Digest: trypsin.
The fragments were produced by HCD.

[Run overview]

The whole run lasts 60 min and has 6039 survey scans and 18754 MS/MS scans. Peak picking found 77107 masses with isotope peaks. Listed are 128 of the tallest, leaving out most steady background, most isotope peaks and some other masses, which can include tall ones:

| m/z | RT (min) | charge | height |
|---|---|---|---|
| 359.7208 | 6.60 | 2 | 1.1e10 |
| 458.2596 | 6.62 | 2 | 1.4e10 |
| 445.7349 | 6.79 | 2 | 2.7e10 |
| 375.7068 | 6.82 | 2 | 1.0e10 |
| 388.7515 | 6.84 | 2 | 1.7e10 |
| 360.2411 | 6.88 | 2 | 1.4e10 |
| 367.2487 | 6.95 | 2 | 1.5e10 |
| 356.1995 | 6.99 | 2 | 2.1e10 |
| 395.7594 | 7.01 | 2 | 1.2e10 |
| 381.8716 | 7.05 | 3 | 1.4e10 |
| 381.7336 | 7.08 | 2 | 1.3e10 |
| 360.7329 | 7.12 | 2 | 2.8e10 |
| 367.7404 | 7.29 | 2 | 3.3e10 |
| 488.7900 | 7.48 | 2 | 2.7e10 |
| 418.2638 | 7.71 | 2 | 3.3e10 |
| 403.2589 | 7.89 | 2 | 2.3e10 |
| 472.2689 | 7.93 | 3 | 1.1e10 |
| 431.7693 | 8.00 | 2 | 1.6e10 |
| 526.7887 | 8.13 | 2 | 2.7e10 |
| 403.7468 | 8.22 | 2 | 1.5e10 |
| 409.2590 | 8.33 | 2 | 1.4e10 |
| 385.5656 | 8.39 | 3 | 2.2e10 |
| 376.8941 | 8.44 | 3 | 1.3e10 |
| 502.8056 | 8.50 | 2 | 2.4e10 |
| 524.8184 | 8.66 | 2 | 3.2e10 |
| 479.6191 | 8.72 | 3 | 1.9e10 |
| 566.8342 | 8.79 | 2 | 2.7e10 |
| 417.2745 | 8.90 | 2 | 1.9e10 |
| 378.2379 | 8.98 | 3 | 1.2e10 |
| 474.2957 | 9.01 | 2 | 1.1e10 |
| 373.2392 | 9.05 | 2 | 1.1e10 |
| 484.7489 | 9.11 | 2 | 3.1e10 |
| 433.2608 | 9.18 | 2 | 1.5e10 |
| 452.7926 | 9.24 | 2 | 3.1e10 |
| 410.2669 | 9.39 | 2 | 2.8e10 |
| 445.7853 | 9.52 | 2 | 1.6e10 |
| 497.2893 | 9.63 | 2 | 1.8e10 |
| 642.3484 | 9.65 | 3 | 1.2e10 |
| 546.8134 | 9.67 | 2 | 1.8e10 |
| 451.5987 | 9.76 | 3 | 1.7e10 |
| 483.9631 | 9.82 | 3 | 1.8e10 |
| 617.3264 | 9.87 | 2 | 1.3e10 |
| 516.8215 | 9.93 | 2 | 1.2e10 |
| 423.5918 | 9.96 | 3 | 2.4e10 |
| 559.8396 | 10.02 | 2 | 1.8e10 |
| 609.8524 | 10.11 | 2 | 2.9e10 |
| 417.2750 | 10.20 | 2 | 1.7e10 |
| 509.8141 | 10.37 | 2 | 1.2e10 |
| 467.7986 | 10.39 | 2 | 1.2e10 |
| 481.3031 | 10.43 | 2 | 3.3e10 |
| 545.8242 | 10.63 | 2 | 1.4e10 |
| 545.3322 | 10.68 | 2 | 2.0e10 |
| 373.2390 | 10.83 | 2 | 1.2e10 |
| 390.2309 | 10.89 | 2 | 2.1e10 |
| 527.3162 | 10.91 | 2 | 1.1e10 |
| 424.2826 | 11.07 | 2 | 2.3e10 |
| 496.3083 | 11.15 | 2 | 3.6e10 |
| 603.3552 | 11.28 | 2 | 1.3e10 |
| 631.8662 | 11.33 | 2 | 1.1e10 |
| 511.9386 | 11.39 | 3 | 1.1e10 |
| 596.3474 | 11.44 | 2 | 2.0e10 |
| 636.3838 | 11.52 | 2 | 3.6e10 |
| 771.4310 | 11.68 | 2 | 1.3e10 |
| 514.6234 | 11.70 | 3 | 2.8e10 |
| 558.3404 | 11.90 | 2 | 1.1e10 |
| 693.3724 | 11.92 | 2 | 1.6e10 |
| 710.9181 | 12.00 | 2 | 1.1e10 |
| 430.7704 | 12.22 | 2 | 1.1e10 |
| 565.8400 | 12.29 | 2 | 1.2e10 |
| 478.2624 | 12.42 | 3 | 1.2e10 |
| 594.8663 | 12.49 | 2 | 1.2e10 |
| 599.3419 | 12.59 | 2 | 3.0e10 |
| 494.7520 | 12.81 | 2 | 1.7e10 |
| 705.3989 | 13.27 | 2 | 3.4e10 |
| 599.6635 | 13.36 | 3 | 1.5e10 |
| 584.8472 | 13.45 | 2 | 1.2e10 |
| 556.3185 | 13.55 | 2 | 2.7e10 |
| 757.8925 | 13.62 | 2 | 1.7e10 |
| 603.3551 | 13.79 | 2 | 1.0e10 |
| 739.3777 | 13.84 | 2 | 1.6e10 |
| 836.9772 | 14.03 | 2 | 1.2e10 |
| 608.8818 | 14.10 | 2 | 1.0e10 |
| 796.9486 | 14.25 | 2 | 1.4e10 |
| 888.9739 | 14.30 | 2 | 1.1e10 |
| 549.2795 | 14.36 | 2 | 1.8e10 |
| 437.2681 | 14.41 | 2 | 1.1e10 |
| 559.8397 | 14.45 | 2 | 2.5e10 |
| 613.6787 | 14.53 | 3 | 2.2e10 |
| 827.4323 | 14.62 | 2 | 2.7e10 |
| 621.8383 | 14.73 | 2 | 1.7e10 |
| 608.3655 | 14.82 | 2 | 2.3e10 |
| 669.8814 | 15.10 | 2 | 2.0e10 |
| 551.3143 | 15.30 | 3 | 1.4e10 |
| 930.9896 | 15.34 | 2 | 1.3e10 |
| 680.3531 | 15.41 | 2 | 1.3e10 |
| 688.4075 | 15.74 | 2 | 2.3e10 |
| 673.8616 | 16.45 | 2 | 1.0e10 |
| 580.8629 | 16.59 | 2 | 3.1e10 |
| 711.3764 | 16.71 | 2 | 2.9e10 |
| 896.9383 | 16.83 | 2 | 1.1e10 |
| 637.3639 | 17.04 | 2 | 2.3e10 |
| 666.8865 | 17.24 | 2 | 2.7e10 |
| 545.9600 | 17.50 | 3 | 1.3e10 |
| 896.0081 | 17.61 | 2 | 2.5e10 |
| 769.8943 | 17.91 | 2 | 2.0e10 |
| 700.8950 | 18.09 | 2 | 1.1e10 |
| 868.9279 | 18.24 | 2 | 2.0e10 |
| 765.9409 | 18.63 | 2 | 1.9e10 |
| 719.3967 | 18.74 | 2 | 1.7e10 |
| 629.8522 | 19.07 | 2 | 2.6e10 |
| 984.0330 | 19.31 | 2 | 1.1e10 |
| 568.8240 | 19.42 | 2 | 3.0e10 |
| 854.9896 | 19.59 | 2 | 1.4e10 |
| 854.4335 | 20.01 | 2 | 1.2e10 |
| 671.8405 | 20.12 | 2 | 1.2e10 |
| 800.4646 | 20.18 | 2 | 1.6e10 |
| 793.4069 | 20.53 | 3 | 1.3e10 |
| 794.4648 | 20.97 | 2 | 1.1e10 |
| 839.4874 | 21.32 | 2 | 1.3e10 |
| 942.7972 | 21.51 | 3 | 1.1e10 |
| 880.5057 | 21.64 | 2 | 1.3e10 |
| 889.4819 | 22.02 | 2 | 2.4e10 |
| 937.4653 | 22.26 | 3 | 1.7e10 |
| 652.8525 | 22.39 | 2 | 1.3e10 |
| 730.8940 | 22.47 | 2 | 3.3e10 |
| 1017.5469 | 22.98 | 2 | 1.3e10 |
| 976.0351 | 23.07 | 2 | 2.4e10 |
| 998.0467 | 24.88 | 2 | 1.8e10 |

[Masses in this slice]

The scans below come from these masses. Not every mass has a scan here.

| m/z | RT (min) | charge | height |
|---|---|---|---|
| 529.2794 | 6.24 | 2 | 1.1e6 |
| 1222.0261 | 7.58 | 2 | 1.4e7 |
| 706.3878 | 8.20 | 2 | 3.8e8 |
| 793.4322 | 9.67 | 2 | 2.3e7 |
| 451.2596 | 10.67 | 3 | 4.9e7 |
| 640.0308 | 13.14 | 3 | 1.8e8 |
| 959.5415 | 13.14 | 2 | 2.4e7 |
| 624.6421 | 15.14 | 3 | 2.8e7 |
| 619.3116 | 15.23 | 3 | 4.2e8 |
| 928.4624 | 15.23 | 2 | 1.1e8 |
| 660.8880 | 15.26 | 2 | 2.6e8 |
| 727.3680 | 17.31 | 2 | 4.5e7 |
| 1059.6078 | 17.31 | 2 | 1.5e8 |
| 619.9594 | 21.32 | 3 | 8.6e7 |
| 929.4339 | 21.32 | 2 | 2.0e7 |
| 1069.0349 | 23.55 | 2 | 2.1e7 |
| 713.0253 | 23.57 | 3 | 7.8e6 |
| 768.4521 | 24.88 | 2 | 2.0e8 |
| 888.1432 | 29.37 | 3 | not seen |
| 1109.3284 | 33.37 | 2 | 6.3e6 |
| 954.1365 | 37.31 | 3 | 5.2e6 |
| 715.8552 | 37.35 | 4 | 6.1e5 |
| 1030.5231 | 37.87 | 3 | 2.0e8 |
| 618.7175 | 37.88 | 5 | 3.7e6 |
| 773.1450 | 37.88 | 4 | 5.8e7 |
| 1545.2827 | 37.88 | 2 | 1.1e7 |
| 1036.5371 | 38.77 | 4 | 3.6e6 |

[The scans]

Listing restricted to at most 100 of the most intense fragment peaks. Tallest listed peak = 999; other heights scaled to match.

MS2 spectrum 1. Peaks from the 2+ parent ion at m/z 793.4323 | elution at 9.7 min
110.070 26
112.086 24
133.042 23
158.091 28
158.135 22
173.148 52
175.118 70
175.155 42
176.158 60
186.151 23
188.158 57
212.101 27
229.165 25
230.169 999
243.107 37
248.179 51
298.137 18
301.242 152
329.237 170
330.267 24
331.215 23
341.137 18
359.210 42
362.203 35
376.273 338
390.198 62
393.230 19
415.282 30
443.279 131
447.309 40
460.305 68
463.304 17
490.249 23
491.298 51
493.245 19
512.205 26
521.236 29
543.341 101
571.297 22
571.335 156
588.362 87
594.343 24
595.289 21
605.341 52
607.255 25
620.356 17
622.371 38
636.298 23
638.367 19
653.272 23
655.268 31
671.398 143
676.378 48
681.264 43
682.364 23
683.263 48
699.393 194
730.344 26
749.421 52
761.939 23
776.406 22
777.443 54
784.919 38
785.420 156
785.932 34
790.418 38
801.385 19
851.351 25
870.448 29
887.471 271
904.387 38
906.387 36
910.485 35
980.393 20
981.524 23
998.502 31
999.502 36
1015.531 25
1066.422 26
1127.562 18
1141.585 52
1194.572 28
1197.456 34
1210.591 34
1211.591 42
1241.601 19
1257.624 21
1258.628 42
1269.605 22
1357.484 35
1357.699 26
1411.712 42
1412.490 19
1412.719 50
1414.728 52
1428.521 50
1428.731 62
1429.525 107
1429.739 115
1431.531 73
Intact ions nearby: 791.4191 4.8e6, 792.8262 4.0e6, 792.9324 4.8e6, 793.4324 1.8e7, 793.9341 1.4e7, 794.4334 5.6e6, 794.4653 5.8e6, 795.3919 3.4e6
Peak labels: 376.273 [y1+ +K[TMT6plex]] | 491.298 [y2+ +D] | 605.341 [y3+ +N] | 676.378 [y4+ +A] | 790.418 [y5+ +N] | 887.471 [y6+ +P] | 1015.531 [y7+ +Q] | 1257.624 [y9+ +NQ] | 329.237 [b1+ +[TMT6plex]-V] | 443.279 [b2+ +N] | 571.335 [b3+ +Q] | 699.393 [b4+ +Q] | 910.485 [b6+ +PN] | 981.524 [b7+ +A] | 1210.591 [b9+ +ND] | 870.448 [y6-NH3+] | 998.502 [y7-NH3+] | 682.364 [b4-NH3+] | 301.242 [a1+] | 415.282 [a2+] | 543.341 [a3+] | 671.398 [a4+] | 784.919 [precursor-NH3++] | 512.205 [int PNAND] | 230.169 [cleaved tag] | 999.502 [y7-NH3+ isotope] | 1211.591 [b9+ isotope]
Possible identities:
1) [TMT6plex]-VNQQPNANDK[TMT6plex] (firm, 99%)

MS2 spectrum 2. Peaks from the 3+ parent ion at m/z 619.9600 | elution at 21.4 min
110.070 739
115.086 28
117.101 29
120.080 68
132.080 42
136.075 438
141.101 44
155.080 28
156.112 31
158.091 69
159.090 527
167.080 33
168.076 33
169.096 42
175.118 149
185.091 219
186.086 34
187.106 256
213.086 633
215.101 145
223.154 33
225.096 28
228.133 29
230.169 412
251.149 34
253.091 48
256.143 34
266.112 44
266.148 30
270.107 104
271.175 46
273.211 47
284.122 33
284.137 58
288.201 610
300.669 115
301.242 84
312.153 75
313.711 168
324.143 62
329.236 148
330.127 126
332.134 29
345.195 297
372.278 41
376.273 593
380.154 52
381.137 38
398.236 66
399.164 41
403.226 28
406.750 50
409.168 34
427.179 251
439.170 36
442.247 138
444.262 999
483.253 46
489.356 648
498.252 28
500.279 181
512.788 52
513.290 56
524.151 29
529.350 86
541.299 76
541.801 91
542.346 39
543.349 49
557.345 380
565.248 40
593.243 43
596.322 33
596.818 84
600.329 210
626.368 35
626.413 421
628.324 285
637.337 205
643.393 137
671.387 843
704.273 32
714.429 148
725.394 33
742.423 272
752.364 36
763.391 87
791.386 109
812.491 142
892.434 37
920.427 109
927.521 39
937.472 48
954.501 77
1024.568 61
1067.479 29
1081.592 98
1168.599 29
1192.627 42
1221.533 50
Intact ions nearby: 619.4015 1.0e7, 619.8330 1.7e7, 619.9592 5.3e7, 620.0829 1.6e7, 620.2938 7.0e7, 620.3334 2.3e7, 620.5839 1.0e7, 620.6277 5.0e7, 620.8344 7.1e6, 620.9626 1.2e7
Peak labels: 175.118 [y1+ +R] | 288.201 [y2+ +L] | 403.226 [y3+ +D] | 500.279 [y4+ +P] | 637.337 [y5+ +H] | 752.364 [y6+ +D] | 1067.479 [y8+ +EW] | 345.195 [b1+ +[TMT6plex]-D] | 442.247 [b2+ +P] | 628.324 [b3+ +W] | 791.386 [b4+ +Y] | 920.427 [b5+ +E] | 1221.533 [b7+ +WD] | 158.091 [y1-NH3+] | 271.175 [y2-NH3+] | 483.253 [y4-NH3+] | 600.329 [a3+] | 763.391 [a4+] | 892.434 [a5+] | 439.170 [int WDH] | 110.070 [Imm-H] | 136.075 [Imm-Y] | 159.090 [Imm-W] | 230.169 [cleaved tag]
Possible identities:
1) [TMT6plex]-DPWYEWDHPDLR (firm, 99%)

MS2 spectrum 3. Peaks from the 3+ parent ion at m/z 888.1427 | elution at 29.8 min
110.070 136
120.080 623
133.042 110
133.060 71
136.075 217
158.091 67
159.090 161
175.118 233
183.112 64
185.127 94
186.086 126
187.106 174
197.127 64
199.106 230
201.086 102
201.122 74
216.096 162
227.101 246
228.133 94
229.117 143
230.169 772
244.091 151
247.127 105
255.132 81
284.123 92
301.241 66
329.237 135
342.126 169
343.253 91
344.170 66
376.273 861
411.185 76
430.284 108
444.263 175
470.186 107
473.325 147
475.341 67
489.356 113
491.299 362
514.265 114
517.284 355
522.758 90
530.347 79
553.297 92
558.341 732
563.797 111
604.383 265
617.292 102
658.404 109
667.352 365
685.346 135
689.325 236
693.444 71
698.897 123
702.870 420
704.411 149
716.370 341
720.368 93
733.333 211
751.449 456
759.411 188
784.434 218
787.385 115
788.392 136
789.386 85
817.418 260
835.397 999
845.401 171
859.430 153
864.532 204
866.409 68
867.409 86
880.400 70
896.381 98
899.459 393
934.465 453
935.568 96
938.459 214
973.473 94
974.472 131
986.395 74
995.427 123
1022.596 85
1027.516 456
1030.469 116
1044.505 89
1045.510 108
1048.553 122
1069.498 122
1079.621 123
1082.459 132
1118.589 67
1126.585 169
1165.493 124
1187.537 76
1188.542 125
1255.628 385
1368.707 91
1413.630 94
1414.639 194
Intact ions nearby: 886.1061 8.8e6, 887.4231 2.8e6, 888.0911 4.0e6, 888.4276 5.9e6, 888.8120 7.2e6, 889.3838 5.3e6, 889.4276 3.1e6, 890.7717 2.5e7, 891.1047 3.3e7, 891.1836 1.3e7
Peak labels: 376.273 [y1+ +K[TMT6plex]] | 491.299 [y2+ +D] | 604.383 [y3+ +I] | 751.449 [y4+ +F] | 864.532 [y5+ +L] | 935.568 [y6+ +A] | 1022.596 [y7+ +S] | 1079.621 [y8+ +G] | 343.253 [b1+ +[TMT6plex]-L] | 430.284 [b2+ +S] | 558.341 [b3+ +Q] | 784.434 [b5+ +PE] | 899.459 [b6+ +D] | 1027.516 [b7+ +Q] | 1126.585 [b8+ +V] | 1255.628 [b9+ +E] | 1368.707 [b10+ +I] | 530.347 [a3+] | 216.096 [int GSA] | 342.126 [int PED] | 470.186 [int QPED] | 120.080 [Imm-F] | 230.169 [cleaved tag]
Possible identities:
1) [TMT6plex]-LSQPEDQVEINTGSALFIDK[TMT6plex] (firm, 99%)

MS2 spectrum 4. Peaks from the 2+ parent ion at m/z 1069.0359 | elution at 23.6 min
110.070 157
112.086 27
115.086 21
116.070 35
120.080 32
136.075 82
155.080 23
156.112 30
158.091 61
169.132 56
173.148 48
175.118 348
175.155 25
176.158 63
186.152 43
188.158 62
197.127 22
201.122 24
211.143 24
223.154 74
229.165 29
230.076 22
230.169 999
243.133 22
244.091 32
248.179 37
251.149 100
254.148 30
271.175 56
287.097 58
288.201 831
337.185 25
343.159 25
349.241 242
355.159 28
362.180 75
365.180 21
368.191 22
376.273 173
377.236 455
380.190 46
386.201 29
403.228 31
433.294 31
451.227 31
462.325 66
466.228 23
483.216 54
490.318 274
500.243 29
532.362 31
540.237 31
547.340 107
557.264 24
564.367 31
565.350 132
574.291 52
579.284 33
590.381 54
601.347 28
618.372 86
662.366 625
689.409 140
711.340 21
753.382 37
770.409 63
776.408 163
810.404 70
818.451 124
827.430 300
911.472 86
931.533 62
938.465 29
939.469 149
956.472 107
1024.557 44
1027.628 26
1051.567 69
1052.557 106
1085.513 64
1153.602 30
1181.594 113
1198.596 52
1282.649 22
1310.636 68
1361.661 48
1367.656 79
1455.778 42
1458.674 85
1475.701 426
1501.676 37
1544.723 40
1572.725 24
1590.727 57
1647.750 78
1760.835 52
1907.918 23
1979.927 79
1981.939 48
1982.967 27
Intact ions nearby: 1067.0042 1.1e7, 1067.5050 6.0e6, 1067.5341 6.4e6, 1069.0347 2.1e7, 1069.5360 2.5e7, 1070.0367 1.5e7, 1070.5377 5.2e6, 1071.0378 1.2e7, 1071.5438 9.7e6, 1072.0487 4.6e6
Peak labels: 175.118 [y1+ +R] | 288.201 [y2+ +I] | 403.228 [y3+ +D] | 574.291 [y5+ +GN] | 770.409 [y7+ +PV] | 827.430 [y8+ +G] | 956.472 [y9+ +E] | 1085.513 [y10+ +E] | 1198.596 [y11+ +L] | 1361.661 [y12+ +Y] | 1475.701 [y13+ +N] | 1590.727 [y14+ +N[Deamidated]] | 1647.750 [y15+ +G] | 1760.835 [y16+ +L] | 377.236 [b1+ +[TMT6plex]-F] | 490.318 [b2+ +L] | 547.340 [b3+ +G] | 662.366 [b4+ +N[Deamidated]] | 776.408 [b5+ +N] | 939.469 [b6+ +Y] | 1052.557 [b7+ +L] | 1181.594 [b8+ +E] | 1310.636 [b9+ +E] | 1367.656 [b10+ +G] | 158.091 [y1-NH3+] | 271.175 [y2-NH3+] | 386.201 [y3-NH3+] | 500.243 [y4-NH3+] | 557.264 [y5-NH3+] | 753.382 [y7-NH3+] | 810.404 [y8-NH3+] | 938.465 [y9-H2O+] | 1458.674 [y13-NH3+] | 1572.725 [y14-H2O+] | 349.241 [a1+] | 462.325 [a2+] | 911.472 [a6+] | 1024.557 [a7+] | 1153.602 [a8+] | 1282.649 [a9+] | 155.080 [int GP] | 169.132 [int PV-CO] | 197.127 [int PV] | 230.076 [int N[Deamidated]N] | 243.133 [int LE] | 254.148 [int GPV] | 287.097 [int GN[Deamidated]N] | 343.159 [int NDI] | 368.191 [int PVGN] | 483.216 [int PVGND] | 112.086 [Imm-R-NH3] | 120.080 [Imm-F] | 136.075 [Imm-Y] | 230.169 [cleaved tag]
Possible identities:
1) [TMT6plex]-FLGN[Deamidated]NYLEEGPVGNDIR (firm, 99%)

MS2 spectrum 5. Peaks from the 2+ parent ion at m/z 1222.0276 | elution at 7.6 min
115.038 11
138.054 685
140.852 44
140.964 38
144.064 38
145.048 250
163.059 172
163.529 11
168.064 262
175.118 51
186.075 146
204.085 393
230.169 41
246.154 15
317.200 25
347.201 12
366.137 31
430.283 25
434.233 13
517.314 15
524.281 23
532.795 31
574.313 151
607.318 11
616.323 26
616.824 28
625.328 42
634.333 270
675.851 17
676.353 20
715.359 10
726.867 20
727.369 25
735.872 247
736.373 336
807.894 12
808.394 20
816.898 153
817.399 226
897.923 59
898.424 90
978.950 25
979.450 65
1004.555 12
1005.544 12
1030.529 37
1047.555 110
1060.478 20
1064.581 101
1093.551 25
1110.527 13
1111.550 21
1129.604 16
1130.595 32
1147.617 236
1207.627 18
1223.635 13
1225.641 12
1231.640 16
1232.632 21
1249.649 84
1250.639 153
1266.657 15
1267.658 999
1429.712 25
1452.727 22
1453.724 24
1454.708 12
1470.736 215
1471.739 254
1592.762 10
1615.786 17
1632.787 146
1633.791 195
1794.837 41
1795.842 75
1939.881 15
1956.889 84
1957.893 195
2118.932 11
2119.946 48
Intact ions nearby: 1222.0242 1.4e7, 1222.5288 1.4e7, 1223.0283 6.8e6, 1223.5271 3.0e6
Peak labels: 175.118 [y1+ +R] | 246.154 [y2+ +A] | 347.201 [y3+ +T] | 434.233 [y4+ +S] | 317.200 [b1+ +[TMT6plex]-S] | 430.283 [b2+ +L] | 517.314 [b3+ +S] | 138.054 [HexNAc fragment] | 144.064 [HexNAc fragment] | 168.064 [HexNAc-2H2O] | 186.075 [HexNAc-H2O] | 204.085 [HexNAc] | 366.137 [HexHexNAc] | 532.795 [Y0++] | 634.333 [Y1++] | 735.872 [Y2++] | 816.898 [Y3++] | 897.923 [Y4++] | 978.950 [Y5++] | 1064.581 [Y0+] | 1267.658 [Y1+] | 1470.736 [Y2+] | 1632.787 [Y3+] | 1794.837 [Y4+] | 1956.889 [Y5+] | 230.169 [cleaved tag] | 736.373 [Y2++ isotope] | 817.399 [Y3++ isotope] | 898.424 [Y4++ isotope] | 1471.739 [Y2+ isotope] | 1633.791 [Y3+ isotope] | 1795.842 [Y4+ isotope]
Possible identities:
1) [TMT6plex]-SLSNSTAR carrying about 1378 Da of N-glycan of unsettled composition (good, 90%)

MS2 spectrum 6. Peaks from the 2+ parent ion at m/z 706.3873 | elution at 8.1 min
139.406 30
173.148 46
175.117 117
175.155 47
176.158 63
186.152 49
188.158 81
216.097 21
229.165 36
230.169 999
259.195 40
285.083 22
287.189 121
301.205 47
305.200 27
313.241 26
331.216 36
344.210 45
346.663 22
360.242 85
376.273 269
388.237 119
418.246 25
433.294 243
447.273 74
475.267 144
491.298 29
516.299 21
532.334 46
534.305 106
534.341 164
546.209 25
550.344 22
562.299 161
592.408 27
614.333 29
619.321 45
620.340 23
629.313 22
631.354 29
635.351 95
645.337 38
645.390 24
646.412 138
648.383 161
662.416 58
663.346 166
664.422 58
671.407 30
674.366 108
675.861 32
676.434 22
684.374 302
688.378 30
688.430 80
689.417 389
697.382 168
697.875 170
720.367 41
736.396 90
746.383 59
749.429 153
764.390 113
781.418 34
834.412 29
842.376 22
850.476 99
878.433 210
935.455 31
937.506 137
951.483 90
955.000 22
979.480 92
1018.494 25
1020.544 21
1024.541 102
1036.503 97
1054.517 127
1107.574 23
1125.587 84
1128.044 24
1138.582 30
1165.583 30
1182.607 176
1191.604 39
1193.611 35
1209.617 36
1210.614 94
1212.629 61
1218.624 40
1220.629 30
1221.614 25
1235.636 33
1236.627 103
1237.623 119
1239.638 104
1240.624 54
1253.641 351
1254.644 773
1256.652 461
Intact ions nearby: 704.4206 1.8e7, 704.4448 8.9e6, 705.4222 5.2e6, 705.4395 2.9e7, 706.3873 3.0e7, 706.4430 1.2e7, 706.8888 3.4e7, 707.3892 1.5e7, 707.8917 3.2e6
Peak labels: 376.273 [y1+ +K[TMT6plex]] | 433.294 [y2+ +G] | 534.341 [y3+ +T] | 648.383 [y4+ +N] | 749.429 [y5+ +T] | 850.476 [y6+ +T] | 937.506 [y7+ +S] | 1024.541 [y8+ +S] | 1125.587 [y9+ +T] | 287.189 [b1+ +[TMT6plex]-G] | 388.237 [b2+ +T] | 475.267 [b3+ +S] | 562.299 [b4+ +S] | 663.346 [b5+ +T] | 764.390 [b6+ +T] | 878.433 [b7+ +N] | 979.480 [b8+ +T] | 1036.503 [b9+ +G] | 631.354 [y4-NH3+] | 1107.574 [y9-H2O+] | 645.337 [b5-H2O+] | 746.383 [b6-H2O+] | 1018.494 [b9-H2O+] | 259.195 [a1+] | 360.242 [a2+] | 447.273 [a3+] | 534.305 [a4+] | 635.351 [a5+] | 736.396 [a6+] | 951.483 [a8+] | 697.382 [precursor-H2O++] | 697.875 [precursor-NH3++] | 230.169 [cleaved tag]
Possible identities:
1) [TMT6plex]-GTSSTTNTGK[TMT6plex] (firm, 99%)

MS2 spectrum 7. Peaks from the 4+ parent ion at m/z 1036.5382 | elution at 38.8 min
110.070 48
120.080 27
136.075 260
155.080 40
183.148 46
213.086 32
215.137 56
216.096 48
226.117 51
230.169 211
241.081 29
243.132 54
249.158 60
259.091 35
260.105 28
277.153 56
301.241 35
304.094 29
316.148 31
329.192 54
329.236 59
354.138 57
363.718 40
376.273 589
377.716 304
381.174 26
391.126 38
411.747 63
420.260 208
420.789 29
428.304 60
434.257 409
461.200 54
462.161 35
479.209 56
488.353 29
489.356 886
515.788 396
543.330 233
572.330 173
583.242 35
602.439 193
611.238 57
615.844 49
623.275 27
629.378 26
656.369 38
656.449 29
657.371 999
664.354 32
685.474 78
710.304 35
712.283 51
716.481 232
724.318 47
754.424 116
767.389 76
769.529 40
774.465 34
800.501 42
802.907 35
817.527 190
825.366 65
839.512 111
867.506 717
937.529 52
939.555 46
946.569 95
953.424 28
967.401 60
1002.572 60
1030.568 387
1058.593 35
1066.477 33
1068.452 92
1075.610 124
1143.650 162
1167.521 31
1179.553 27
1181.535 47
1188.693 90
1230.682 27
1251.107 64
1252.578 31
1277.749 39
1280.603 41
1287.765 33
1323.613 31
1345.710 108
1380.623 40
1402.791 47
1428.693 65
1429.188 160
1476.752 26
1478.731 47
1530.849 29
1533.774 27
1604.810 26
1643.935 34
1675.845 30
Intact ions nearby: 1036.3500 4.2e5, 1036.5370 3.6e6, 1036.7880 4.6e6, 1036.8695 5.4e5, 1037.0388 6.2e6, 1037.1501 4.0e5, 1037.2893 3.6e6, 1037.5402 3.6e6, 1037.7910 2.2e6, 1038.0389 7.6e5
Peak labels: 376.273 [y1+ +K[TMT6plex]] | 489.356 [y2+ +L] | 602.439 [y3+ +I] | 716.481 [y4+ +N] | 817.527 [y5+ +T] | 946.569 [y6+ +E] | 1075.610 [y7+ +E] | 1188.693 [y8+ +L] | 1287.765 [y9+ +V] | 1402.791 [y10+ +D] | 1530.849 [y11+ +Q] | 1643.935 [y12+ +L] | 329.236 [b1+ +[TMT6plex]-V] | 428.304 [b2+ +V] | 543.330 [b3+ +D] | 657.371 [b4+ +N] | 754.424 [b5+ +P] | 867.506 [b6+ +I] | 1030.568 [b7+ +Y] | 1143.650 [b8+ +L] | 1230.682 [b9+ +S] | 1345.710 [b10+ +D] | 1476.752 [b11+ +M] | 1533.774 [b12+ +G] | 1604.810 [b13+ +A] | 1675.845 [b14+ +A] | 1428.693 [b25++] | 800.501 [y5-NH3+] | 1058.593 [y7-NH3+] | 301.241 [a1+] | 629.378 [a4+] | 839.512 [a6+] | 1002.572 [a7+] | 215.137 [int LT] | 216.096 [int TN] | 241.081 [int EE-H2O] | 243.132 [int EL] | 249.158 [int IY-CO] | 259.091 [int EE] | 260.105 [int MGA] | 277.153 [int IY] | 304.094 [int DMG] | 316.148 [int LSD] | 354.138 [int ESH] | 391.126 [int SDMG] | 479.209 [int YLSD] | 110.070 [Imm-H] | 136.075 [Imm-Y] | 230.169 [cleaved tag] | 1429.188 [b25++ isotope]
Possible identities:
1) [TMT6plex]-VVDNPIYLSDMGAALTGAESHELQDVLEETNILK[TMT6plex] (firm, 99%)

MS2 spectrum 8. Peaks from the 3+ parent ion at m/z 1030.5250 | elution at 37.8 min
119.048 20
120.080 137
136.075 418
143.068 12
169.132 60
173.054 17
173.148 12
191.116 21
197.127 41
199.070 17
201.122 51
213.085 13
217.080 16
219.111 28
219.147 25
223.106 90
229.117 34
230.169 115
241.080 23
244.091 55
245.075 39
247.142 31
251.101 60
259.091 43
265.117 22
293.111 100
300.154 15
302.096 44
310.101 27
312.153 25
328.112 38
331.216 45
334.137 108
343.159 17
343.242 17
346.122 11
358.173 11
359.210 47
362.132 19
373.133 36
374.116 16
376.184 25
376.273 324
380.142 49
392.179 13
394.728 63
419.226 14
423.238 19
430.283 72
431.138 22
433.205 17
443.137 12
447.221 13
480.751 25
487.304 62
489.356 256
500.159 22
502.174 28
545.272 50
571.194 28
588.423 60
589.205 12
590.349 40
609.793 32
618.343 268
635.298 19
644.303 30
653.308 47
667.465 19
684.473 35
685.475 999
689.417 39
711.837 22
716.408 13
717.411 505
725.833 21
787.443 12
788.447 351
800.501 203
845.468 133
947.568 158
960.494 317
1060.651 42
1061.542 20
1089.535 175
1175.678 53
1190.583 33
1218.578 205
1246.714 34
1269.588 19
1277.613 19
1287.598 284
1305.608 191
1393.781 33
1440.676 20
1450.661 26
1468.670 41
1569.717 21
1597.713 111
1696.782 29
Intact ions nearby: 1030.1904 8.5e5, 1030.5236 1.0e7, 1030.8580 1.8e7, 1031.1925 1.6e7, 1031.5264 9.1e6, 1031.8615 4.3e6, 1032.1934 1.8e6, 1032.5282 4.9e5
Peak labels: 376.273 [y1+ +K[TMT6plex]] | 489.356 [y2+ +I] | 588.423 [y3+ +V] | 685.475 [y4+ +P] | 343.242 [y4++] | 800.501 [y5+ +D] | 947.568 [y6+ +F] | 1060.651 [y7+ +L] | 1175.678 [y8+ +D] | 1246.714 [y9+ +A] | 1393.781 [y10+ +F] | 331.216 [b1+ +[TMT6plex]-T] | 430.283 [b2+ +V] | 487.304 [b3+ +G] | 618.343 [b4+ +M] | 717.411 [b5+ +V] | 788.447 [b6+ +A] | 845.468 [b7+ +G] | 960.494 [b8+ +D] | 1089.535 [b9+ +E] | 1218.578 [b10+ +E] | 1305.608 [b11+ +S] | 1468.670 [b12+ +Y] | 1597.713 [b13+ +E] | 1696.782 [b14+ +V] | 667.465 [y4-H2O+] | 1287.598 [b11-H2O+] | 1450.661 [b12-H2O+] | 590.349 [a4+] | 689.417 [a5+] | 1061.542 [a9+] | 1190.583 [a10+] | 1277.613 [a11+] | 1440.676 [a12+] | 1569.717 [a13+] | 169.132 [int PV-CO] | 173.054 [int GD] | 191.116 [int FA-CO] | 197.127 [int PV] | 199.070 [int ES-H2O] | 201.122 [int EV-CO] | 213.085 [int DP] | 217.080 [int ES] | 219.111 [int FA] | 219.147 [int VF-CO] | 223.106 [int SY-CO] | 229.117 [int EV] | 241.080 [int EE-H2O] | 244.091 [int AGD] | 245.075 [int DE] | 247.142 [int VF] | 251.101 [int SY] | 259.091 [int EE] | 265.117 [int YE-CO] | 293.111 [int YE] | 300.154 [int ADL] | 302.096 [int GDE] | 312.153 [int DPV] | 328.112 [int EES-H2O] | 334.137 [int FAD] | 343.159 [int VAGD] | 346.122 [int EES] | 358.173 [int EVF-H2O] | 362.132 [int ESY-H2O] | 373.133 [int AGDE] | 374.116 [int DEE] | 376.184 [int EVF] | 380.142 [int ESY] | 392.179 [int YEV] | 431.138 [int GDEE] | 433.205 [int VFAD] | 447.221 [int EVFA] | 120.080 [Imm-F] | 136.075 [Imm-Y] | 230.169 [cleaved tag]
Possible identities:
1) [TMT6plex]-TVGMVAGDEESYEVFADLFDPVIK[TMT6plex] (firm, 99%)

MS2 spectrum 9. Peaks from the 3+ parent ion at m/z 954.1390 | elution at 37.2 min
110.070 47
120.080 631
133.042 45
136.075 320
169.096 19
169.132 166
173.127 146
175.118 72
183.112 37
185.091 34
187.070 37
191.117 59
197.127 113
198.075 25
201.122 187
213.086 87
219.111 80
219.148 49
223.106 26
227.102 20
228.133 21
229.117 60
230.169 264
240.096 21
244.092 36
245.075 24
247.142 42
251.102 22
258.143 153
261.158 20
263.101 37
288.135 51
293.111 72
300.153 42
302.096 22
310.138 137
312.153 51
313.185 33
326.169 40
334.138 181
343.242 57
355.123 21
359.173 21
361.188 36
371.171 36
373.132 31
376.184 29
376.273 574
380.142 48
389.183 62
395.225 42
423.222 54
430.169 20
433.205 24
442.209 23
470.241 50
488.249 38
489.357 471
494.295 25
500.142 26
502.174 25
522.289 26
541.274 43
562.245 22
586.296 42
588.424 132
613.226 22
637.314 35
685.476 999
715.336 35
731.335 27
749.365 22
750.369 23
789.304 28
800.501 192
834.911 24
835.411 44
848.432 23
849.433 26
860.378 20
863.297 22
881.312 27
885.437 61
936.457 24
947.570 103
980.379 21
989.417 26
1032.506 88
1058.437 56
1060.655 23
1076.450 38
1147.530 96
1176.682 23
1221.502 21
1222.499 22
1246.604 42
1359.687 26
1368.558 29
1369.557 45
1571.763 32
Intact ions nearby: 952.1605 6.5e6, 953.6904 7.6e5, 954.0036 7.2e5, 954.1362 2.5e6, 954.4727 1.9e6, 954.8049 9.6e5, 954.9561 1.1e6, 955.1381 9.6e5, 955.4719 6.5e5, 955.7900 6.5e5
Compared with scan 8, the neutral mass is about 229.16 Da lighter. Recurring here: that scan's y1+, y2+, y3+, y4+, y4++, y5+, y6+ and y7+. Moved by the same mass: that scan's b2+ to 201.122, b3+ to 258.143, b4+ to 389.183, b5+ to 488.249, b8+ to 731.335.
Peak labels: 376.273 [y1+ +K[TMT6plex]] | 489.357 [y2+ +I] | 588.424 [y3+ +V] | 685.476 [y4+ +P] | 343.242 [y4++] | 800.501 [y5+ +D] | 947.570 [y6+ +F] | 1060.655 [y7+ +L] | 201.122 [b2+ +TV] | 258.143 [b3+ +G] | 389.183 [b4+ +M] | 488.249 [b5+ +V] | 731.335 [b8+ +AGD] | 860.378 [b9+ +E] | 989.417 [b10+ +E] | 1076.450 [b11+ +S] | 1368.558 [b13+ +YE] | 183.112 [b2-H2O+] | 371.171 [b4-H2O+] | 470.241 [b5-H2O+] | 541.274 [b6-H2O+] | 1058.437 [b11-H2O+] | 1221.502 [b12-H2O+] | 173.127 [a2+] | 361.188 [a4+] | 169.132 [int PV-CO] | 185.091 [int DP-CO] | 187.070 [int AD] | 191.117 [int FA-CO] | 197.127 [int PV] | 213.086 [int DP] | 219.111 [int FA] | 219.148 [int VF-CO] | 223.106 [int SY-CO] | 228.133 [int VAG] | 229.117 [int EV] | 244.092 [int AGD] | 245.075 [int DE] | 247.142 [int VF] | 251.102 [int SY] | 261.158 [int LF] | 263.101 [int FD] | 288.135 [int VGM] | 293.111 [int YE] | 300.153 [int ADL] | 302.096 [int GDE] | 312.153 [int DPV] | 334.138 [int FAD] | 359.173 [int GMVA] | 373.132 [int AGDE] | 376.184 [int EVF] | 380.142 [int ESY] | 433.205 [int VFAD] | 120.080 [Imm-F] | 136.075 [Imm-Y] | 230.169 [cleaved tag] | 1222.499 [b12-H2O+ isotope] | 1369.557 [b13+ isotope]
Possible identities:
1) TVGMVAGDEESYEVFADLFDPVIK[TMT6plex] (firm, 99%)

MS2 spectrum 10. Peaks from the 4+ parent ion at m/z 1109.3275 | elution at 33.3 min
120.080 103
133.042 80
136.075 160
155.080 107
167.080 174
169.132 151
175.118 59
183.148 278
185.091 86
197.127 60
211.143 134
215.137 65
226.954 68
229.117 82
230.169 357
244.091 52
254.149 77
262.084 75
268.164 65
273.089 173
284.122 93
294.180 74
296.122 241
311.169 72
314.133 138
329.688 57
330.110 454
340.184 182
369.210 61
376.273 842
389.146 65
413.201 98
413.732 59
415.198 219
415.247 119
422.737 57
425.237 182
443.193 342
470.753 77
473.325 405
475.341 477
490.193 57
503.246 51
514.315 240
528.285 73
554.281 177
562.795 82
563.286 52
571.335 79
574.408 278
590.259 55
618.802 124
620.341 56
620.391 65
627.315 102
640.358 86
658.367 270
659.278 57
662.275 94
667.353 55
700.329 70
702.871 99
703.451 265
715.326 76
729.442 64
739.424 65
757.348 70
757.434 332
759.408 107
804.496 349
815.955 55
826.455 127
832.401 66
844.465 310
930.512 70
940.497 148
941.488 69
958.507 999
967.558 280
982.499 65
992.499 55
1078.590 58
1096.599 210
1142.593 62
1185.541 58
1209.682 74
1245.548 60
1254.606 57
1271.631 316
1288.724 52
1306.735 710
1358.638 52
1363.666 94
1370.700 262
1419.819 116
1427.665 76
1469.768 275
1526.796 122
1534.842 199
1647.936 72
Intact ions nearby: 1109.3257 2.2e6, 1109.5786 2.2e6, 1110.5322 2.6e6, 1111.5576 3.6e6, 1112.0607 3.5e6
Peak labels: 376.273 [y1+ +K[TMT6plex]] | 475.341 [y2+ +V] | 574.408 [y3+ +V] | 703.451 [y4+ +E] | 804.496 [y5+ +T] | 967.558 [y6+ +Y] | 1096.599 [y7+ +E] | 1209.682 [y8+ +L] | 1306.735 [y9+ +P] | 1419.819 [y10+ +L] | 1534.842 [y11+ +D] | 1647.936 [y12+ +I] | 415.247 [b2+ +[TMT6plex]-NA] | 514.315 [b3+ +V] | 571.335 [b4+ +G] | 658.367 [b5+ +S] | 757.434 [b6+ +V] | 844.465 [b7+ +S] | 958.507 [b8+ +N] | 1142.593 [b10+ +PS] | 1271.631 [b11+ +E] | 1370.700 [b12+ +V] | 1469.768 [b13+ +V] | 1526.796 [b14+ +G] | 1078.590 [y7-H2O+] | 1288.724 [y9-H2O+] | 759.408 [y11-NH3++] | 815.955 [y12-NH3++] | 640.358 [b5-H2O+] | 739.424 [b6-H2O+] | 826.455 [b7-H2O+] | 940.497 [b8-H2O+] | 941.488 [b8-NH3+] | 1254.606 [b11-NH3+] | 729.442 [a6+] | 930.512 [a8+] | 155.080 [int GP] | 167.080 [int PS-H2O] | 169.132 [int PV-CO] | 183.148 [int PI-CO] | 185.091 [int PS] | 197.127 [int PV] | 211.143 [int PI] | 215.137 [int IT] | 229.117 [int EV] | 254.149 [int VGP] | 262.084 [int TC[Carbamidomethyl]] | 268.164 [int GPI] | 296.122 [int PSE-H2O] | 311.169 [int GGPV] | 314.133 [int PSE] | 340.184 [int PLE] | 369.210 [int GPIT] | 389.146 [int C[Carbamidomethyl]ID] | 413.201 [int PSEV] | 425.237 [int PVID] | 490.193 [int TC[Carbamidomethyl]ID] | 503.246 [int PLEY] | 700.329 [int PITC[Carbamidomethyl]ID] | 133.042 [Imm-C(cam)] | 136.075 [Imm-Y] | 230.169 [cleaved tag]
Possible identities:
1) [TMT6plex]-NAVGSVSNPSEVVGPITC[Carbamidomethyl]IDSYGGPVIDLPLEYTEVVK[TMT6plex] at M+1 (firm, 99%)

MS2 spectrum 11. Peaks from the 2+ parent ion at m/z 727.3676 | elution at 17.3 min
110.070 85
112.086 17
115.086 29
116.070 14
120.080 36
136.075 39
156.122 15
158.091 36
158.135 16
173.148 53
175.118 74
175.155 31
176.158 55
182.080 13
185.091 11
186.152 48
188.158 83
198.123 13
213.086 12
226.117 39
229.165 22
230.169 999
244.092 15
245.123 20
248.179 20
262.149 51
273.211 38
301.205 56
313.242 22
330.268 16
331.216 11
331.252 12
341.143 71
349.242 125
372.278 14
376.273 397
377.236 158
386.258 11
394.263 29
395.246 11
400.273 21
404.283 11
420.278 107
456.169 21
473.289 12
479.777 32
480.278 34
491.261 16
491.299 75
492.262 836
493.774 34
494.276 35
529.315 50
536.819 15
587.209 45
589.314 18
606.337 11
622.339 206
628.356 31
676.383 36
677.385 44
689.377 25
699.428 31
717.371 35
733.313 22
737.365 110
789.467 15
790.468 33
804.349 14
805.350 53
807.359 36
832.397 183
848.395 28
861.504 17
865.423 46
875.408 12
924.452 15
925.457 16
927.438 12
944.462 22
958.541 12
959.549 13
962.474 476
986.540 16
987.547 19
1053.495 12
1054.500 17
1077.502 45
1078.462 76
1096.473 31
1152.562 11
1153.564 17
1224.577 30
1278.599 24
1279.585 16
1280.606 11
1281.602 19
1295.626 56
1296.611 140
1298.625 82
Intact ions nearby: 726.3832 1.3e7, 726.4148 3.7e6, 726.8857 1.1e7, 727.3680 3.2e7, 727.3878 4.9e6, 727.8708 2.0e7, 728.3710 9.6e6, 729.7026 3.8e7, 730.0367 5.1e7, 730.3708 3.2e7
Peak labels: 376.273 [y1+ +K[TMT6plex]] | 491.299 [y2+ +D] | 622.339 [y3+ +M] | 737.365 [y4+ +D] | 865.423 [y5+ +Q] | 962.474 [y6+ +P] | 1077.502 [y7+ +D] | 377.236 [b1+ +[TMT6plex]-F] | 492.262 [b2+ +D] | 589.314 [b3+ +P] | 717.371 [b4+ +Q] | 832.397 [b5+ +D] | 1078.462 [b7+ +MD] | 473.289 [y2-H2O+] | 848.395 [y5-NH3+] | 944.462 [y6-H2O+] | 349.242 [a1+] | 689.377 [a4+] | 185.091 [int DP-CO] | 198.123 [int PQ-CO] | 213.086 [int DP] | 226.117 [int PQ] | 244.092 [int QD] | 341.143 [int DPQ] | 456.169 [int DPQD] | 587.209 [int PQDMD] | 120.080 [Imm-F] | 230.169 [cleaved tag]
Possible identities:
1) [TMT6plex]-FDPQDMDK[TMT6plex] (firm, 99%)

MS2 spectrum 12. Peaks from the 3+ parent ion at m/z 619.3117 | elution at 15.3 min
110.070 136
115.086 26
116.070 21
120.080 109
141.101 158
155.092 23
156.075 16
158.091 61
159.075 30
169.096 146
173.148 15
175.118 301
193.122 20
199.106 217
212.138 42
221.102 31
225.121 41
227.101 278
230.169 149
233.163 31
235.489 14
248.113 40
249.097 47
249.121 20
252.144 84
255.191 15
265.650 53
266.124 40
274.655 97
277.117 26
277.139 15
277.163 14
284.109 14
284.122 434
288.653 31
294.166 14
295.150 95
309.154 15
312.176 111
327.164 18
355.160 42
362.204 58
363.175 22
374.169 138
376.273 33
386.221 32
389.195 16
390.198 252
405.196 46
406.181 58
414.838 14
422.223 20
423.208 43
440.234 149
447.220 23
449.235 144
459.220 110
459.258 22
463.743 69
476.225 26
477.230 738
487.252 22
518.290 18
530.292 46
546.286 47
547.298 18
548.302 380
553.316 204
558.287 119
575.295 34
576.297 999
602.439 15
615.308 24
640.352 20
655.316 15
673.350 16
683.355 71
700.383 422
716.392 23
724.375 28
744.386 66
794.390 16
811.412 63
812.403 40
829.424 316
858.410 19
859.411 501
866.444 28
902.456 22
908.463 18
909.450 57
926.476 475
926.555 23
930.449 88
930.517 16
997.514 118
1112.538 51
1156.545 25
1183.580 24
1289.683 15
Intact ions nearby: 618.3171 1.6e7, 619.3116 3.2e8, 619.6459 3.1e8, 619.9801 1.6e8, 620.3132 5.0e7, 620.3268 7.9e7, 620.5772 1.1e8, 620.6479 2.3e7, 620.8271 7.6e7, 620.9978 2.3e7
Peak labels: 175.118 [y1+ +R] | 312.176 [y2+ +H] | 440.234 [y3+ +Q] | 553.316 [y4+ +I] | 277.163 [y4++] | 700.383 [y5+ +F] | 829.424 [y6+ +E] | 926.476 [y7+ +P] | 463.743 [y7++] | 997.514 [y8+ +A] | 1112.538 [y9+ +D] | 1183.580 [y10+ +A] | 390.198 [b1+ +[TMT6plex]-C[Carbamidomethyl]] | 477.230 [b2+ +S] | 576.297 [b3+ +V] | 673.350 [b4+ +P] | 744.386 [b5+ +A] | 859.411 [b6+ +D] | 930.449 [b7+ +A] | 1156.545 [b9+ +PE] | 158.091 [y1-NH3+] | 294.166 [y2-H2O+] | 295.150 [y2-NH3+] | 422.223 [y3-H2O+] | 423.208 [y3-NH3+] | 683.355 [y5-NH3+] | 811.412 [y6-H2O+] | 812.403 [y6-NH3+] | 908.463 [y7-H2O+] | 909.450 [y7-NH3+] | 459.220 [b2-H2O+] | 558.287 [b3-H2O+] | 362.204 [a1+] | 449.235 [a2+] | 548.302 [a3+] | 716.392 [a5+] | 902.456 [a7+] | 141.101 [int PA-CO] | 169.096 [int PA] | 199.106 [int PE-CO] | 227.101 [int PE] | 249.121 [int EF-CO] | 266.124 [int QH] | 277.117 [int EF] | 284.122 [int PAD] | 355.160 [int PADA] | 374.169 [int PEF] | 487.252 [int PEFI] | 615.308 [int PEFIQ] | 110.070 [Imm-H] | 120.080 [Imm-F] | 230.169 [cleaved tag]
Possible identities:
1) [TMT6plex]-C[Carbamidomethyl]SVPADAPEFIQHR (firm, 99%)

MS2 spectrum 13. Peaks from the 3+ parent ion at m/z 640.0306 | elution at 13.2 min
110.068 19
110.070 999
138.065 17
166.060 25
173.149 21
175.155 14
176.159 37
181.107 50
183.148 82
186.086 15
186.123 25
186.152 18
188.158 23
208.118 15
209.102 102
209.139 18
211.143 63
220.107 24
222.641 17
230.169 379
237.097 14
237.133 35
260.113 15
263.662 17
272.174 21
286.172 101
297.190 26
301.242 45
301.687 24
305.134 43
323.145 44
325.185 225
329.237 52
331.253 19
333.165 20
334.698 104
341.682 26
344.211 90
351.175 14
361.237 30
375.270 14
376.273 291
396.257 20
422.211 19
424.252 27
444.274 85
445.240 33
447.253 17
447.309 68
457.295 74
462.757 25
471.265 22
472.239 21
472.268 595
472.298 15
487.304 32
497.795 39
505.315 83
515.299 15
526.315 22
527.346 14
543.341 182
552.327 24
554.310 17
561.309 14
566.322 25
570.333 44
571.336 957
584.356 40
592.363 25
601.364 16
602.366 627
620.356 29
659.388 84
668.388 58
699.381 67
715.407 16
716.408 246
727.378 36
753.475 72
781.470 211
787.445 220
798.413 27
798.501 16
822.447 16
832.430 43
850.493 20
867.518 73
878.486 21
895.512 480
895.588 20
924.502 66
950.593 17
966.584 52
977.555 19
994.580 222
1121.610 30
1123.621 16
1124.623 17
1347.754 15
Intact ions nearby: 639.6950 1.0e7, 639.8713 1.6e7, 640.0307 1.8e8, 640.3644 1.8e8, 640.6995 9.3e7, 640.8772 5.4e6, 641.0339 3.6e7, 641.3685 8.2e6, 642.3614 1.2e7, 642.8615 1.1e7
Peak labels: 376.273 [y1+ +K[TMT6plex]] | 505.315 [y2+ +E] | 602.366 [y3+ +P] | 301.687 [y3++] | 716.408 [y4+ +N] | 787.445 [y5+ +A] | 924.502 [y6+ +H] | 462.757 [y6++] | 1347.754 [y10+] | 344.211 [b1+ +[TMT6plex]-N] | 472.268 [b2+ +Q] | 571.336 [b3+ +V] | 668.388 [b4+ +P] | 781.470 [b5+ +I] | 895.512 [b6+ +N] | 994.580 [b7+ +V] | 566.322 [b8++ +H] | 487.304 [y2-H2O+] | 584.356 [y3-H2O+] | 699.381 [y4-NH3+] | 554.310 [b3-NH3+] | 878.486 [b6-NH3+] | 977.555 [b7-NH3+] | 444.274 [a2+] | 543.341 [a3+] | 753.475 [a5+] | 867.518 [a6+] | 966.584 [a7+] | 181.107 [int HA-CO] | 183.148 [int PI-CO] | 186.086 [int AN] | 209.102 [int HA] | 209.139 [int VH-CO] | 211.143 [int PI] | 237.133 [int VH] | 323.145 [int HAN] | 325.185 [int QVP] | 351.175 [int NVH] | 422.211 [int NVHA] | 424.252 [int VPIN] | 561.309 [int PINVH] | 110.070 [Imm-H] | 230.169 [cleaved tag]
Possible identities:
1) [TMT6plex]-NQVPINVHANPEK[TMT6plex] (firm, 99%)

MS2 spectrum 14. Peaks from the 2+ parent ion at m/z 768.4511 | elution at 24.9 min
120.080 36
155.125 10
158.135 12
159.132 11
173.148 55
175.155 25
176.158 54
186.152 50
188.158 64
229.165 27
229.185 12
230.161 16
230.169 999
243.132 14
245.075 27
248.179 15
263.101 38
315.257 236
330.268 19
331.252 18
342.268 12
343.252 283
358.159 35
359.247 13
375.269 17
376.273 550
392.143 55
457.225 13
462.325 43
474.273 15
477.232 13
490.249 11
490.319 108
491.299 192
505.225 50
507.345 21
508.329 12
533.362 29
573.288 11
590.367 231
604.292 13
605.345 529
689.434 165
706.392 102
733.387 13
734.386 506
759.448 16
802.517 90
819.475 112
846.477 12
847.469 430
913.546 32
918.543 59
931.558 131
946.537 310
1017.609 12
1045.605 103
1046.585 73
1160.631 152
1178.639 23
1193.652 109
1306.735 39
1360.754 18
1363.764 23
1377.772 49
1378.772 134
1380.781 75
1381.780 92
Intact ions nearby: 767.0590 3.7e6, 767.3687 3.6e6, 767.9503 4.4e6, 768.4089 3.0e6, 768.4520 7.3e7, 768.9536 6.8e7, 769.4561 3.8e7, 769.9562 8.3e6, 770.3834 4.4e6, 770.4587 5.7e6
Peak labels: 376.273 [y1+ +K[TMT6plex]] | 491.299 [y2+ +D] | 590.367 [y3+ +V] | 689.434 [y4+ +V] | 802.517 [y5+ +L] | 931.558 [y6+ +E] | 1046.585 [y7+ +D] | 1193.652 [y8+ +F] | 343.252 [b1+ +[TMT6plex]-L] | 490.319 [b2+ +F] | 605.345 [b3+ +D] | 734.386 [b4+ +E] | 847.469 [b5+ +L] | 946.537 [b6+ +V] | 1045.605 [b7+ +V] | 1160.631 [b8+ +D] | 359.247 [y1-NH3+] | 474.273 [y2-NH3+] | 913.546 [y6-H2O+] | 315.257 [a1+] | 462.325 [a2+] | 706.392 [a4+] | 819.475 [a5+] | 918.543 [a6+] | 1017.609 [a7+] | 759.448 [precursor-H2O++] | 243.132 [int EL] | 245.075 [int DE] | 263.101 [int FD] | 358.159 [int DEL] | 392.143 [int FDE] | 457.225 [int DELV] | 505.225 [int FDEL] | 120.080 [Imm-F] | 230.169 [cleaved tag]
Possible identities:
1) [TMT6plex]-LFDELVVDK[TMT6plex] (firm, 99%)

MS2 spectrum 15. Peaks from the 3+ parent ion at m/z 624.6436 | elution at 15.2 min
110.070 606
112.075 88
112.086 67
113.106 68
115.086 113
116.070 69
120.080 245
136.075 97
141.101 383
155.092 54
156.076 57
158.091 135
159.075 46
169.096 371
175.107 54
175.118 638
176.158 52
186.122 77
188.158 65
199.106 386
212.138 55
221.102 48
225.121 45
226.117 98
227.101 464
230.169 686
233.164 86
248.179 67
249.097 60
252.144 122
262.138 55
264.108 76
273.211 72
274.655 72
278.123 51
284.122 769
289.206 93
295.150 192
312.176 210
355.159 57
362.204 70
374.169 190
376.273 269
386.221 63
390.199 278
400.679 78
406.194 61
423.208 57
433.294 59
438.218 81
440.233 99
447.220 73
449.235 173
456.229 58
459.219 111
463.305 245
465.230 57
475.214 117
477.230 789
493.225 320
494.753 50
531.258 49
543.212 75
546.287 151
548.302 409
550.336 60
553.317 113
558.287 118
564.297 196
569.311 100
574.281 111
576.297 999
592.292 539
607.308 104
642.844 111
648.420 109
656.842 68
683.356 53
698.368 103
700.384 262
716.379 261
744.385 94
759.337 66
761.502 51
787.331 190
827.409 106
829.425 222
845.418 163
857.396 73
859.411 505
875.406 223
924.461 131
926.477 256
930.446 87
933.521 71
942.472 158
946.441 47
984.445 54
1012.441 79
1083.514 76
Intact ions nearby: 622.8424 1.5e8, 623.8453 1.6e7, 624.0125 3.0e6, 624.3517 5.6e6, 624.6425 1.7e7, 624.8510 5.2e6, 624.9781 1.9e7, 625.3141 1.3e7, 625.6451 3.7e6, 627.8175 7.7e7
Against scan 12, the neutral mass is about 16.00 Da heavier. Shared peaks include that scan's b6+, b7+, y1+, y2+, y3+, y4+, y5+ and y6+. Shifted by that mass: that scan's y7+ to 942.472.
Peak labels: 175.118 [y1+ +R] | 312.176 [y2+ +H] | 440.233 [y3+ +Q] | 553.317 [y4+ +I] | 700.384 [y5+ +F] | 829.425 [y6+ +E] | 942.472 [y7+ +P[Oxidation]] | 390.199 [b1+ +[TMT6plex]-C[Carbamidomethyl]] | 477.230 [b2+ +S] | 576.297 [b3+ +V] | 744.385 [b5+ +PA] | 859.411 [b6+ +D] | 930.446 [b7+ +A] | 158.091 [y1-NH3+] | 295.150 [y2-NH3+] | 423.208 [y3-NH3+] | 683.356 [y5-NH3+] | 924.461 [y7-H2O+] | 459.219 [b2-H2O+] | 558.287 [b3-H2O+] | 362.204 [a1+] | 449.235 [a2+] | 548.302 [a3+] | 141.101 [int PA-CO] | 169.096 [int PA] | 284.122 [int PAD] | 355.159 [int PADA] | 110.070 [Imm-H] | 112.086 [Imm-R-NH3] | 120.080 [Imm-F] | 230.169 [cleaved tag]
Possible identities:
1) [TMT6plex]-C[Carbamidomethyl]SVPADAP[Oxidation]EFIQHR (fair, 65%)
2) [TMT6plex]-C[Carbamidomethyl]SVP[Oxidation]ADAPEFIQHR (speculative, 5%)

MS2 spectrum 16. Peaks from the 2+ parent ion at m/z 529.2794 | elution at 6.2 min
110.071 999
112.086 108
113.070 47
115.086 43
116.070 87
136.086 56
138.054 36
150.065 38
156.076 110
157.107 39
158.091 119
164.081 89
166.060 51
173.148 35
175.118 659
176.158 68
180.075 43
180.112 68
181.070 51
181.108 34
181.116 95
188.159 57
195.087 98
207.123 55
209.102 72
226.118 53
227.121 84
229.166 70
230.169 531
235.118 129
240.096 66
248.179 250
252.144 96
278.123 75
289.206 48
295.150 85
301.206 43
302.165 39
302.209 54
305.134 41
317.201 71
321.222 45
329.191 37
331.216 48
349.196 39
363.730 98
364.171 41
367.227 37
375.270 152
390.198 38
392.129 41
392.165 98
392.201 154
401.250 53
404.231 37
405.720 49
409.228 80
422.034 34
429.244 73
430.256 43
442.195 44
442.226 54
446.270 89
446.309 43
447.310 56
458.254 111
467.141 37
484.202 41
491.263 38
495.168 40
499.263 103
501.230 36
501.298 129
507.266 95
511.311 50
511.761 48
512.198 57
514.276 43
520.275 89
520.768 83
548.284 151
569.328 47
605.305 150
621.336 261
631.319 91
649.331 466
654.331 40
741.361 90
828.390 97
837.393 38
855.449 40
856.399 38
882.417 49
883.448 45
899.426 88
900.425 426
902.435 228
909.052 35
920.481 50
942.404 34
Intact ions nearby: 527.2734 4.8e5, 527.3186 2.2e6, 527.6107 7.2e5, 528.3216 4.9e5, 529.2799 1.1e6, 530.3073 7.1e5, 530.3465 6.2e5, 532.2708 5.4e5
Peak labels: 175.118 [y1+ +R] | 409.228 [y3+ +PH] | 654.331 [y6+ +SGT] | 741.361 [y7+ +S] | 317.201 [b1+ +[TMT6plex]-S] | 404.231 [b2+ +S] | 491.263 [b3+ +S] | 548.284 [b4+ +G] | 649.331 [b5+ +T] | 883.448 [b7+ +PH] | 442.226 [b7++] | 157.107 [y1-H2O+] | 158.091 [y1-NH3+] | 295.150 [y2-NH3+] | 392.201 [y3-NH3+] | 631.319 [b5-H2O+] | 289.206 [a1+] | 621.336 [a5+] | 855.449 [a7+] | 520.275 [precursor-H2O++] | 520.768 [precursor-NH3++] | 110.071 [Imm-H] | 112.086 [Imm-R-NH3] | 230.169 [cleaved tag]
Possible identities:
1) [TMT6plex]-SSSGTPHR (firm, 99%)

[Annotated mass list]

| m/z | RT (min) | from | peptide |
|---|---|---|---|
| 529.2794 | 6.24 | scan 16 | [TMT6plex]-SSSGTPHR |
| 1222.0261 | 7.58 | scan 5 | [TMT6plex]-SLSNSTAR plus an N-glycan near 1378 Da; its composition is open |
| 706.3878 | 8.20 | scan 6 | [TMT6plex]-GTSSTTNTGK[TMT6plex] |
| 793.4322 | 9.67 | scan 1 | [TMT6plex]-VNQQPNANDK[TMT6plex] |
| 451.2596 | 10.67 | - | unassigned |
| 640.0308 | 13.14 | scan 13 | [TMT6plex]-NQVPINVHANPEK[TMT6plex] |
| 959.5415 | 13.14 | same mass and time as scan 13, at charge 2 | [TMT6plex]-NQVPINVHANPEK[TMT6plex] |
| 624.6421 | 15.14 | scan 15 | [TMT6plex]-C[Carbamidomethyl]SVPADAP[Oxidation]EFIQHR (uncertain) |
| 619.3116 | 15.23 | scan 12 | [TMT6plex]-C[Carbamidomethyl]SVPADAPEFIQHR |
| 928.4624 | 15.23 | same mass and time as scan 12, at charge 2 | [TMT6plex]-C[Carbamidomethyl]SVPADAPEFIQHR |
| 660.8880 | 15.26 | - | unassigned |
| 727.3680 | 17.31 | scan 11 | [TMT6plex]-FDPQDMDK[TMT6plex] |
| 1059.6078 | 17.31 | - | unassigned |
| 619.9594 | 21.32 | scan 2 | [TMT6plex]-DPWYEWDHPDLR |
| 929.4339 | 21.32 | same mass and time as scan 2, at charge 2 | [TMT6plex]-DPWYEWDHPDLR |
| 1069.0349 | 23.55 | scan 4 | [TMT6plex]-FLGN[Deamidated]NYLEEGPVGNDIR |
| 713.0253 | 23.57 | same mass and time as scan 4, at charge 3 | [TMT6plex]-FLGN[Deamidated]NYLEEGPVGNDIR |
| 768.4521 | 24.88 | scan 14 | [TMT6plex]-LFDELVVDK[TMT6plex] |
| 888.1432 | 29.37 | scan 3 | [TMT6plex]-LSQPEDQVEINTGSALFIDK[TMT6plex] |
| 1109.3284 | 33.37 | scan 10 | [TMT6plex]-NAVGSVSNPSEVVGPITC[Carbamidomethyl]IDSYGGPVIDLPLEYTEVVK[TMT6plex] at M+1 |
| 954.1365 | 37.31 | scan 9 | TVGMVAGDEESYEVFADLFDPVIK[TMT6plex] |
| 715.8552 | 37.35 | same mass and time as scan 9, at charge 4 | TVGMVAGDEESYEVFADLFDPVIK[TMT6plex] |
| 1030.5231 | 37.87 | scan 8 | [TMT6plex]-TVGMVAGDEESYEVFADLFDPVIK[TMT6plex] |
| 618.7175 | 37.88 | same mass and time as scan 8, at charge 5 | [TMT6plex]-TVGMVAGDEESYEVFADLFDPVIK[TMT6plex] |
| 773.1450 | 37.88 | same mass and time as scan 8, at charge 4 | [TMT6plex]-TVGMVAGDEESYEVFADLFDPVIK[TMT6plex] |
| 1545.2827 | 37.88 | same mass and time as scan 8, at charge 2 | [TMT6plex]-TVGMVAGDEESYEVFADLFDPVIK[TMT6plex] |
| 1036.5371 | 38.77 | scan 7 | [TMT6plex]-VVDNPIYLSDMGAALTGAESHELQDVLEETNILK[TMT6plex] |